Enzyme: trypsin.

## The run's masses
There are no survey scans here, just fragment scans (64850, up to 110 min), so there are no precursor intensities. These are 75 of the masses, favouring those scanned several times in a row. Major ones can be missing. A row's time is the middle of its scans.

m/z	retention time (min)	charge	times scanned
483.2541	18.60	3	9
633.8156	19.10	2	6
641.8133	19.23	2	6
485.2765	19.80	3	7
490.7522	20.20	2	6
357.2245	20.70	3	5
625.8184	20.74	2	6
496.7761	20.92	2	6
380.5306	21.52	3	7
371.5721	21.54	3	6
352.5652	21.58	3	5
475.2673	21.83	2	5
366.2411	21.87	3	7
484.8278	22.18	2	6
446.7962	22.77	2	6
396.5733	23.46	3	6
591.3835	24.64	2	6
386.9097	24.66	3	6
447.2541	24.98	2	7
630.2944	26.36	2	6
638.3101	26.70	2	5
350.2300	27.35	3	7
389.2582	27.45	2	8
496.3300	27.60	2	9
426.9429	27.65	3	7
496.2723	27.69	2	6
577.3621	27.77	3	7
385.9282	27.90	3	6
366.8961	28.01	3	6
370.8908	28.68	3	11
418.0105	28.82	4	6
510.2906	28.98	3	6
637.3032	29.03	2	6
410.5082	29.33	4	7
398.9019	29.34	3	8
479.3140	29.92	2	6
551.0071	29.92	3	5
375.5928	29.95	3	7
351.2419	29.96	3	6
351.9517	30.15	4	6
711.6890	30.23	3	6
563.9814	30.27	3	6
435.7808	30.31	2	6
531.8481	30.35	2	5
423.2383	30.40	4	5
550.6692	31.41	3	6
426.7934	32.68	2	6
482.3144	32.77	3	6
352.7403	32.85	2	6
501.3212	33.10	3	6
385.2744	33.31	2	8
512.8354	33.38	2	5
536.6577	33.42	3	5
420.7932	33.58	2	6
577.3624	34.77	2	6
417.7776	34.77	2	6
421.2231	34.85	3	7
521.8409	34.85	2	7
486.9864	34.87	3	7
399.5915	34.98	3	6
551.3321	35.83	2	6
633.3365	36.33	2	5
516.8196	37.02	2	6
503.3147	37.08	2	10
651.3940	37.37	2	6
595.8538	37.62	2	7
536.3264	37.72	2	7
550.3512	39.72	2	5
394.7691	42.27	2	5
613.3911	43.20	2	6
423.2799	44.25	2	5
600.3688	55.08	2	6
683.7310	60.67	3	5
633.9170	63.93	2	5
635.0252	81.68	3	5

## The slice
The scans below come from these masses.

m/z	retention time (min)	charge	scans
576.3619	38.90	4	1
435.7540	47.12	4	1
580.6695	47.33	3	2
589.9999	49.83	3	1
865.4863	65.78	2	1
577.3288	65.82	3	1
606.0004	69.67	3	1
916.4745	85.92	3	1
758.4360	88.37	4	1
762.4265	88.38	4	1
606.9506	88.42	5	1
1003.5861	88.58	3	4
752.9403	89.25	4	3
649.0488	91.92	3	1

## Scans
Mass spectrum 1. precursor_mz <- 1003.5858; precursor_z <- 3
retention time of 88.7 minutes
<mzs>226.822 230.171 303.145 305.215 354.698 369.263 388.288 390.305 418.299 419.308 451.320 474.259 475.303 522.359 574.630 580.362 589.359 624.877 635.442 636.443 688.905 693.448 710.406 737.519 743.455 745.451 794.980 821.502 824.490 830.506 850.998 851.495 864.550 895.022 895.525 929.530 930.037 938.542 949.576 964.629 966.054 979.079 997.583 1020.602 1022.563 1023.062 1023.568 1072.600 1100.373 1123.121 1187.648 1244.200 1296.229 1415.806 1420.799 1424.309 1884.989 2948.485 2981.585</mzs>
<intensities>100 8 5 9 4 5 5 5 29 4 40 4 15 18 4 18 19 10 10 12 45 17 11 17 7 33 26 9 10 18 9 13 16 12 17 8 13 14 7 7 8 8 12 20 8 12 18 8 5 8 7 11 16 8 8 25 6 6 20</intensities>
Proposed peptide: (tmtpro)-K(tmtpro)PDLDAQLVAESIAQQLEK(tmtpro) - 0.99
Labelled peaks:
ion	m/z
cleaved tag	305.215
b1++	369.263
y1	451.320
b3++	475.303
y2	580.362
b5++	589.359
b6++	624.877
b7++	688.905
y3	693.448
b1	737.519
b8++	745.451
b9++	794.980
y4	821.502
b10++	830.506
b11++	895.022
b11++ 13C	895.525
b12-H2O++	929.530
b12-NH3++	930.037
b12++	938.542
y5	949.576
precursor-H2O+++	997.583
y6	1020.602
y10	1420.799

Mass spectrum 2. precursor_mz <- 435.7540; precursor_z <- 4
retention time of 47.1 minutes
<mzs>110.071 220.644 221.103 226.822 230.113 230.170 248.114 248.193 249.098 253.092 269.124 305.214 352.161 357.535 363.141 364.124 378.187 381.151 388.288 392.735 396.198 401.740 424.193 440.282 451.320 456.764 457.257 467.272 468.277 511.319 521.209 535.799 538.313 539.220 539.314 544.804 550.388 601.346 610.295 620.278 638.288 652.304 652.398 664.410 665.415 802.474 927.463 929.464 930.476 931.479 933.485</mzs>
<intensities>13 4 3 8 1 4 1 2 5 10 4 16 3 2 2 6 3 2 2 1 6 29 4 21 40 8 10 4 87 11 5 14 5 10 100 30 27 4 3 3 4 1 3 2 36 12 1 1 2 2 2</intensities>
Proposed peptide: (tmtpro)-YAIGTQHDVK(tmtpro) - 0.99
Labelled peaks:
ion	m/z
H immonium	110.071
int TQ	230.113
int HD	253.092
cleaved tag	305.214
int HDV	352.161
int QHD	381.151
y4-H2O++	392.735
y4++	401.740
int GTQH	424.193
a1	440.282
y1	451.320
y5-H2O++	456.764
y5-NH3++	457.257
b1	468.277
a2	511.319
y7-H2O++	535.799
b2	539.314
y7++	544.804
y2	550.388
y8++	601.346
b3	652.398
y3	665.415
y4	802.474

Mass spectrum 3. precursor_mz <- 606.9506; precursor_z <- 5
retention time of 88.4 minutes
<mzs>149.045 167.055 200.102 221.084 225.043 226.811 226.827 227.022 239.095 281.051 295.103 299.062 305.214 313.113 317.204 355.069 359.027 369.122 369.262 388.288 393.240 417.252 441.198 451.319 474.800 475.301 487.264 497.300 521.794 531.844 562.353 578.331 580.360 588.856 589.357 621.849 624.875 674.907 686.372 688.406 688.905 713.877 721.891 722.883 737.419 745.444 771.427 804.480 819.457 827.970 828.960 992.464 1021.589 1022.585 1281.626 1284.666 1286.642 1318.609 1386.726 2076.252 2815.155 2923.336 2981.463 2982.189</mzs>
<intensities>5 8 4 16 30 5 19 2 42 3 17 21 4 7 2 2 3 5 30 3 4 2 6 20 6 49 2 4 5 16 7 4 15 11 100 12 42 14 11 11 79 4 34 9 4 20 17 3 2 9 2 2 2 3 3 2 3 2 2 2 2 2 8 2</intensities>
Compared with scan 1, the neutral mass is about 21.98 Da heavier. Recurring here: that scan's b1++, b3++, b5++, b6++, b7++, b8++ and y1.
Proposed peptide: (tmtpro)-K(tmtpro)PDLDAQLVAESIAQQLEK(tmtpro), carrying a sodium ion in place of a proton (+21.982 Da) at an undetermined site - 0.90
Labelled peaks:
ion	m/z
int AQ	200.102
cleaved tag	305.214
b1++	369.262
int PDLD	441.198
y1	451.319
b3++	475.301
y6++	521.794
b4++	531.844
y7++	578.331
b5++	589.357
y8++	621.849
b6++	624.875
y9++	686.372
b7++	688.905
y10++	721.891
b8++	745.444
y11++	771.427
y12-NH3++	819.457
y12++	827.970
b14-H2O++	1021.589

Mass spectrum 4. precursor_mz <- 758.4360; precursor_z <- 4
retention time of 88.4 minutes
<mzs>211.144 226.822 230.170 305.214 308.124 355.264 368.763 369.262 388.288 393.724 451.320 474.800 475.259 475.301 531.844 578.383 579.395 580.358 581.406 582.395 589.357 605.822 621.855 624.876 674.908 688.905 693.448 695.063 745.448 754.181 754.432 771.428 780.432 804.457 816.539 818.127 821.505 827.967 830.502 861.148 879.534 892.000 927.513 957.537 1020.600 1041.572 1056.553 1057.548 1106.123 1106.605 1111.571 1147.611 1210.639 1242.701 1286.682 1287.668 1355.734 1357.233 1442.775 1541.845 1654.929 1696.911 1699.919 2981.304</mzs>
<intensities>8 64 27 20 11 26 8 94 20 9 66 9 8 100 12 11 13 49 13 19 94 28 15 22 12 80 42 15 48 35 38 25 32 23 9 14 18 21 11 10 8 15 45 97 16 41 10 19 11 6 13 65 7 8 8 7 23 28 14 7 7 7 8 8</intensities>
Proposed peptide: no confident match

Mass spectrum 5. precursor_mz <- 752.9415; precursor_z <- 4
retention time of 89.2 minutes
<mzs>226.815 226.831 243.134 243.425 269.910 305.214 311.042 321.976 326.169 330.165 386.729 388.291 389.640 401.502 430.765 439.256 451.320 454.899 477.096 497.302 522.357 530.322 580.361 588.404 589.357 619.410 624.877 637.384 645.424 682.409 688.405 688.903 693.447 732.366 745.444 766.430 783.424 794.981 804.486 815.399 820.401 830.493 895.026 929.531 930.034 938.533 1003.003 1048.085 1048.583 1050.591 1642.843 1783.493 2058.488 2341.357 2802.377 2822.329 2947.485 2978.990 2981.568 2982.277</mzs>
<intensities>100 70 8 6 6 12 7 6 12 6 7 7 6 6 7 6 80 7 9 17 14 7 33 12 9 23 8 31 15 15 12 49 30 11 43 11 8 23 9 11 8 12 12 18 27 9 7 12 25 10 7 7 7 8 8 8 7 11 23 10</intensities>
Same neutral mass as scan 1, in a different charge state. Shared peaks include scan 1's b8++, b9++, b10++, b11++, b12++, y1, y2 and y3.
Proposed peptide: (tmtpro)-K(tmtpro)PDLDAQLVAESIAQQLEK(tmtpro) - 0.99
Labelled peaks:
ion	m/z
cleaved tag	305.214
int PDL	326.169
int ESI	330.165
y1	451.320
y2	580.361
b5++	589.357
b6++	624.877
b7++	688.903
y3	693.447
b8++	745.444
b9++	794.981
y4-NH3	804.486
b10++	830.493
b11++	895.026
b12-H2O++	929.531
b12-NH3++	930.034
b12++	938.533

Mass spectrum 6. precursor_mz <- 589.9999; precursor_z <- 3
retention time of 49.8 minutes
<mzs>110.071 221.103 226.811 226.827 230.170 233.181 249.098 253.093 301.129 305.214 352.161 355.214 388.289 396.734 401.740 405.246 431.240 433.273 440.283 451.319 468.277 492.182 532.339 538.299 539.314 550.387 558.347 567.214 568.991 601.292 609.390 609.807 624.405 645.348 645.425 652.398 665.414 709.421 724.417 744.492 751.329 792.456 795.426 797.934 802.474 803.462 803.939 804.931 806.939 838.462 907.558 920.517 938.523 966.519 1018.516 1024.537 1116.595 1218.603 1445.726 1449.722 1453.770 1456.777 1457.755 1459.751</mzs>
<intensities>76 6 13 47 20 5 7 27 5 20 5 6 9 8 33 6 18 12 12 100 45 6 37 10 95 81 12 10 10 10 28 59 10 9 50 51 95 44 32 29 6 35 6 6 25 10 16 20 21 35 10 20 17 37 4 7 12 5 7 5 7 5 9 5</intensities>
Relative to scan 2, this peptide measures about 27.99 Da heavier. Shared peaks include scan 2's b1, b2, b3, y1, y2, y3, y4 and y4++.
Proposed peptide: (tmtpro)-YAIGT(fo)QHDVK(tmtpro) - 0.90
Labelled peaks:
ion	m/z
H immonium	110.071
int HD	253.093
cleaved tag	305.214
int HDV	352.161
y4++	401.740
a1	440.283
y1	451.319
b1	468.277
b2	539.314
y2	550.387
b8-NH3++	601.292
b8++	609.807
a3	624.405
b3	652.398
y3	665.414
b4	709.421
y4	802.474
b5	838.462
a6	938.523
b6	966.519
y7	1116.595
b8	1218.603

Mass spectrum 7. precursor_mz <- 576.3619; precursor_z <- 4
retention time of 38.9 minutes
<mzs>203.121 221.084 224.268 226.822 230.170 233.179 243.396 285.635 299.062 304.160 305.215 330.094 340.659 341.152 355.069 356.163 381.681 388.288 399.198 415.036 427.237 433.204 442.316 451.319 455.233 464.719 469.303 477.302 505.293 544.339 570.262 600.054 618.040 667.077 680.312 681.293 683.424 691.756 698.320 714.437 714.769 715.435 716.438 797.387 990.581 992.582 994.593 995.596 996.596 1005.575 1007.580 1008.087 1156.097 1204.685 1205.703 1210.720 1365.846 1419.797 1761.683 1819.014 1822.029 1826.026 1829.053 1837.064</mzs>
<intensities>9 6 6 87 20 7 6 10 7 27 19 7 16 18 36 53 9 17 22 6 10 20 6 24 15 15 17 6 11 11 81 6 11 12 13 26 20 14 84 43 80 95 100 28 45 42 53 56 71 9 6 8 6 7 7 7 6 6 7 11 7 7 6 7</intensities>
Proposed peptide: (tmtpro)-AEK(tmtpro)PQEQK(tmtpro)K(tmtpro) - 0.30
Labelled peaks:
ion	m/z
cleaved tag	305.215
y2++	442.316
y1	451.319
b3++	469.303
a2	477.302
b2	505.293
y7+++	600.054
b8+++	618.040
y6++	683.424
y6	1365.846
b7	1419.797

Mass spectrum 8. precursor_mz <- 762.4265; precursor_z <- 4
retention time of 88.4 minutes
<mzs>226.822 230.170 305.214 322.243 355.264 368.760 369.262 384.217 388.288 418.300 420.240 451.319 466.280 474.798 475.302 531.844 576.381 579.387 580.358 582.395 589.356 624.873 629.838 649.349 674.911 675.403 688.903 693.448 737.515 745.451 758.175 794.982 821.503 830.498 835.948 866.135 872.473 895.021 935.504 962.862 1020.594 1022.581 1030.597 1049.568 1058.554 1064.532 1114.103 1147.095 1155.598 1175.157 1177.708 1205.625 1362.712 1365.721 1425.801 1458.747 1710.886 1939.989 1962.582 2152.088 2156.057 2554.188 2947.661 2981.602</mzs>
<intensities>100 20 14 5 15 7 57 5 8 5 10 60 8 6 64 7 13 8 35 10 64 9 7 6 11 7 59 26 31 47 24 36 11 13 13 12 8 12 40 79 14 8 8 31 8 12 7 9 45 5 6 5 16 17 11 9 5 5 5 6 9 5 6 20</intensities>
Proposed peptide: no peptide assigned

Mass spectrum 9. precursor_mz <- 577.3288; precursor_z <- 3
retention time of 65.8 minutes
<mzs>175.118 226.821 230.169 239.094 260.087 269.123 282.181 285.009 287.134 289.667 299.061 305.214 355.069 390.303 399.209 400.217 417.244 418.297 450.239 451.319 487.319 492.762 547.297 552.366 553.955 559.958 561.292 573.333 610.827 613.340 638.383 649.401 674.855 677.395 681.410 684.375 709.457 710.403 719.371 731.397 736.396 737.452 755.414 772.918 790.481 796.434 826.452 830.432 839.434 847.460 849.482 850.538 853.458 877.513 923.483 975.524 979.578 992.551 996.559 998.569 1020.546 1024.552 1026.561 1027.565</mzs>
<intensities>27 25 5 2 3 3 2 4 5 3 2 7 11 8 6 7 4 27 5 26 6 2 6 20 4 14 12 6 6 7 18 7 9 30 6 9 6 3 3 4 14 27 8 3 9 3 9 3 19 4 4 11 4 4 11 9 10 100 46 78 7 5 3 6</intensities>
Proposed peptide: (tmtpro)-LC(cam)VLSGDETK(tmtpro) - 0.99
Labelled peaks:
ion	m/z
cleaved tag	305.214
a1	390.303
b1	418.297
y1	451.319
y2	552.366
a3	649.401
b3	677.395
y3	681.410
b4	790.481
y4	796.434
y5	853.458
b5	877.513
Likely co-fragmented peptide: (tmtpro)-IYGVLER, charge 2, m/z 577.35; its peaks: y1 175.118, y3 417.244, y5 573.333, b3 638.383, y6 736.396, b4 737.452, b5 850.538, b6 979.578

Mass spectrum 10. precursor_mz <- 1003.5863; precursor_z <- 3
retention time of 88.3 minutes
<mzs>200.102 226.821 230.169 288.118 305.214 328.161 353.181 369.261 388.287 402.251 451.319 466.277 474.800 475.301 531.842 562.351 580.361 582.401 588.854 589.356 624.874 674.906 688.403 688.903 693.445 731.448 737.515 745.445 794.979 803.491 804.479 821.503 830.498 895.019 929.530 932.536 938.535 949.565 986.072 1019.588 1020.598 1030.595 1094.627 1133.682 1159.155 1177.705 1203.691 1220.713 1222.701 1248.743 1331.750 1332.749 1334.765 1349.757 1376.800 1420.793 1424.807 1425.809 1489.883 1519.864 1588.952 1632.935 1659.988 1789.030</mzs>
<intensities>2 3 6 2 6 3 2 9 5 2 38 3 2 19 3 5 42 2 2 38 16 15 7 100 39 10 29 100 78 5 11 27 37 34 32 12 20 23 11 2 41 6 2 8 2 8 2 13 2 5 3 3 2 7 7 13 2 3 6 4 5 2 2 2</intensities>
The same neutral mass as scan 5, at another charge. Recurring here: scan 5's b8++, b9++, b10++, b11++, b12++, y1, y2 and y3.
Proposed peptide: (tmtpro)-K(tmtpro)PDLDAQLVAESIAQQLEK(tmtpro) - 0.99
Labelled peaks:
ion	m/z
int AQ	200.102
int AES	288.118
cleaved tag	305.214
int AQQ	328.161
b1++	369.261
y4-H2O++	402.251
y1	451.319
y5-H2O++	466.277
b3++	475.301
b4++	531.842
y2-H2O	562.351
y2	580.361
b5++	589.356
b6++	624.874
b7++	688.903
y3	693.445
b1	737.515
b8++	745.445
b9++	794.979
y4-H2O	803.491
y4-NH3	804.479
y4	821.503
b10++	830.498
b11++	895.019
b12-H2O++	929.530
y5-NH3	932.536
b12++	938.535
y5	949.565
b13-H2O++	986.072
y6	1020.598
b14++	1030.595
b15++	1094.627
y7	1133.682
b5	1177.705
y8-NH3	1203.691
y8	1220.713
b6	1248.743
y9-H2O	1331.750
y9-H2O 13C	1332.749
y9	1349.757
b7	1376.800
y10	1420.793
b8	1489.883
y11	1519.864
b9	1588.952
y12	1632.935
b10	1659.988
b11	1789.030

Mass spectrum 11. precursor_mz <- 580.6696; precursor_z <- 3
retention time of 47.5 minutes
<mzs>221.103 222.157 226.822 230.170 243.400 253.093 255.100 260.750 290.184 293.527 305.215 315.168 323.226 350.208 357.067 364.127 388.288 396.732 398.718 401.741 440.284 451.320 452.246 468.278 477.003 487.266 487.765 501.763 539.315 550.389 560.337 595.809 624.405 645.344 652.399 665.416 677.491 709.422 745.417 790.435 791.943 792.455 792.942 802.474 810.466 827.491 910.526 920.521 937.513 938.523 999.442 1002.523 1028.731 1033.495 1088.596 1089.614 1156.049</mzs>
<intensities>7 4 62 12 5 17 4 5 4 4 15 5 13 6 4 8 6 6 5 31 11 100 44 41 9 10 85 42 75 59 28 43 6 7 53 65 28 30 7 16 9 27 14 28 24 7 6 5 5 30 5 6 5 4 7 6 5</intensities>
The same neutral mass as scan 2, at another charge and at about the same time. Recurring here: scan 2's b1, b2, b3, y1, y2, y3, y4 and y4++.
Proposed peptide: (tmtpro)-YAIGTQHDVK(tmtpro) - 0.99
Labelled peaks:
ion	m/z
int HD	253.093
cleaved tag	305.215
y4++	401.741
a1	440.284
y1	451.320
b1	468.278
b2	539.315
y2	550.389
b8++	595.809
a3	624.405
b9++	645.344
b3	652.399
y3	665.416
b4	709.422
b5-H2O	792.455
y4	802.474
b5	810.466
a6	910.526
b6-H2O	920.521
b6	938.523
y7	1088.596

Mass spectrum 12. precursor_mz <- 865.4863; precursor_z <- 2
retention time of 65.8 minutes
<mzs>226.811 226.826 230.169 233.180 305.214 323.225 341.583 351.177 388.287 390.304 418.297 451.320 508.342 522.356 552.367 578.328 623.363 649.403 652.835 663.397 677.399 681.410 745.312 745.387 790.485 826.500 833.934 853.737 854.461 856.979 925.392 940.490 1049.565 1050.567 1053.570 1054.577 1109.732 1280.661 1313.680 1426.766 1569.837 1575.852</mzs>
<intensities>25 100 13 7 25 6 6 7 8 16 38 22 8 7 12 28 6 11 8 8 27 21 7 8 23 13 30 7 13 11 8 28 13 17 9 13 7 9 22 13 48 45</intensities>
Same neutral mass as scan 9, at another charge and at about the same time. Shared peaks include that scan's b1, b3, b4, y1, y2 and y3.
Proposed peptide: (tmtpro)-LC(cam)VLSGDETK(tmtpro) - 0.99
Labelled peaks:
ion	m/z
cleaved tag	305.214
a1	390.304
b1	418.297
y1	451.320
y2	552.367
b2	578.328
a3	649.403
y3-H2O	663.397
b3	677.399
y3	681.410
b4	790.485
precursor-NH3++	856.979
y6	940.490
b7	1049.565
y7	1053.570

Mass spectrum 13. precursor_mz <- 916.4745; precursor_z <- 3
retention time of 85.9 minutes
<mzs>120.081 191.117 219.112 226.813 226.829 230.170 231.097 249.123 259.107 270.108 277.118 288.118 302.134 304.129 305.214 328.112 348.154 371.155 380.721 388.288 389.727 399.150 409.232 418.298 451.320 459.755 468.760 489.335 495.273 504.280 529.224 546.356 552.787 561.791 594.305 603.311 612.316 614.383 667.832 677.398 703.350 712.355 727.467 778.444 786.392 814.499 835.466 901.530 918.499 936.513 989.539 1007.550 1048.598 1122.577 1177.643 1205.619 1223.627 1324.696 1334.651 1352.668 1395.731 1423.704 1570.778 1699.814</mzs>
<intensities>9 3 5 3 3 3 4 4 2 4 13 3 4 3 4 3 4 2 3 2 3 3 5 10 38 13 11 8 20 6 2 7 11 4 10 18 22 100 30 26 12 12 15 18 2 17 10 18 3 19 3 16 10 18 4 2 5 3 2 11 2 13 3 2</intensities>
Proposed peptide: (tmtpro)-LAGMTGTADTEAFEFSSIYK(tmtpro) - 0.99
Labelled peaks:
ion	m/z
F immonium	120.081
int AF-CO	191.117
int AF	219.112
int TE	231.097
int FE-CO	249.123
int FE-H2O	259.107
int TAD-H2O	270.108
int FE	277.118
int TAD	288.118
int TEA	302.134
cleaved tag	305.214
int EAF	348.154
b1	418.298
y1	451.320
b2	489.335
b3	546.356
y2	614.383
b4	677.398
y3	727.467
b5	778.444
y4	814.499
b6	835.466
y5	901.530
b7-H2O	918.499
b7	936.513
b8-H2O	989.539
b8	1007.550
y6	1048.598
b9	1122.577
y7	1177.643
b10-H2O	1205.619
b10	1223.627
b11-H2O	1334.651
b11	1352.668
b12	1423.704
b13	1570.778
b14	1699.814

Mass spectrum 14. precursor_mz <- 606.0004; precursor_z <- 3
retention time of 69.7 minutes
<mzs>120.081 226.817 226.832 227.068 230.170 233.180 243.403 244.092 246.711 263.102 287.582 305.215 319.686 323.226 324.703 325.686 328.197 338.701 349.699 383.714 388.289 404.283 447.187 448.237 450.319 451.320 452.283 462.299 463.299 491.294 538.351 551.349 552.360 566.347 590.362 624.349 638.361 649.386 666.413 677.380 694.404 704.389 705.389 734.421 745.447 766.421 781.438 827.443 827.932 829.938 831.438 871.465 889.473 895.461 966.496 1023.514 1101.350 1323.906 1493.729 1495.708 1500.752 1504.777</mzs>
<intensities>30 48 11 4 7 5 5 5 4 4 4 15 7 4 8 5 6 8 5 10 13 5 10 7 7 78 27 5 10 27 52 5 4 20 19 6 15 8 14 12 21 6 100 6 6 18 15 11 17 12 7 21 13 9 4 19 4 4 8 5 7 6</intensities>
Proposed peptide: (tmtpro)-FWQEAGVQDK(tmtpro) - 0.99
Labelled peaks:
ion	m/z
F immonium	120.081
cleaved tag	305.215
y3-H2O++	338.701
y1	451.320
b1	452.283
y2	566.347
b2	638.361
y3-NH3	677.380
y3	694.404
b3	766.421
b4	895.461
b5	966.496
b6	1023.514

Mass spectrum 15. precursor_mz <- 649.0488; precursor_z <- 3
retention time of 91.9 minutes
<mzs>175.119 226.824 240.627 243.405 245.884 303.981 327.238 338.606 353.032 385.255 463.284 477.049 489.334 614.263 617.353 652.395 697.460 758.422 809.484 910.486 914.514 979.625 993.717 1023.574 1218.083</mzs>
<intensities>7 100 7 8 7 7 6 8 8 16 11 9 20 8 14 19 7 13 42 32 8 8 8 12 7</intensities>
Proposed peptide: (tmtpro)-AIYEEIIPVLDLPR - 0.99
Labelled peaks:
ion	m/z
y1	175.119
y3	385.255
b2	489.334
b3	652.395
y7	809.484
b5	910.486
b6	1023.574

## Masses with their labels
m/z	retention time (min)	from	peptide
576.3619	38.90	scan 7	(tmtpro)-AEK(tmtpro)PQEQK(tmtpro)K(tmtpro) (only a guess)
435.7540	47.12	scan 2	(tmtpro)-YAIGTQHDVK(tmtpro)
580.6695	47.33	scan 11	(tmtpro)-YAIGTQHDVK(tmtpro)
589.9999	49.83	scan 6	(tmtpro)-YAIGT(fo)QHDVK(tmtpro)
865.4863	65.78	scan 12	(tmtpro)-LC(cam)VLSGDETK(tmtpro)
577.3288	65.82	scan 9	(tmtpro)-LC(cam)VLSGDETK(tmtpro)
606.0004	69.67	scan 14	(tmtpro)-FWQEAGVQDK(tmtpro)
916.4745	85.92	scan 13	(tmtpro)-LAGMTGTADTEAFEFSSIYK(tmtpro)
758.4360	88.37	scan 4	unknown
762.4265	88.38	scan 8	unknown
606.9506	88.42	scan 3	(tmtpro)-K(tmtpro)PDLDAQLVAESIAQQLEK(tmtpro), carrying a sodium ion in place of a proton (+21.982 Da) at an undetermined site
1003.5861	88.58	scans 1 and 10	(tmtpro)-K(tmtpro)PDLDAQLVAESIAQQLEK(tmtpro)
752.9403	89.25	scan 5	(tmtpro)-K(tmtpro)PDLDAQLVAESIAQQLEK(tmtpro)
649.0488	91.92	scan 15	(tmtpro)-AIYEEIIPVLDLPR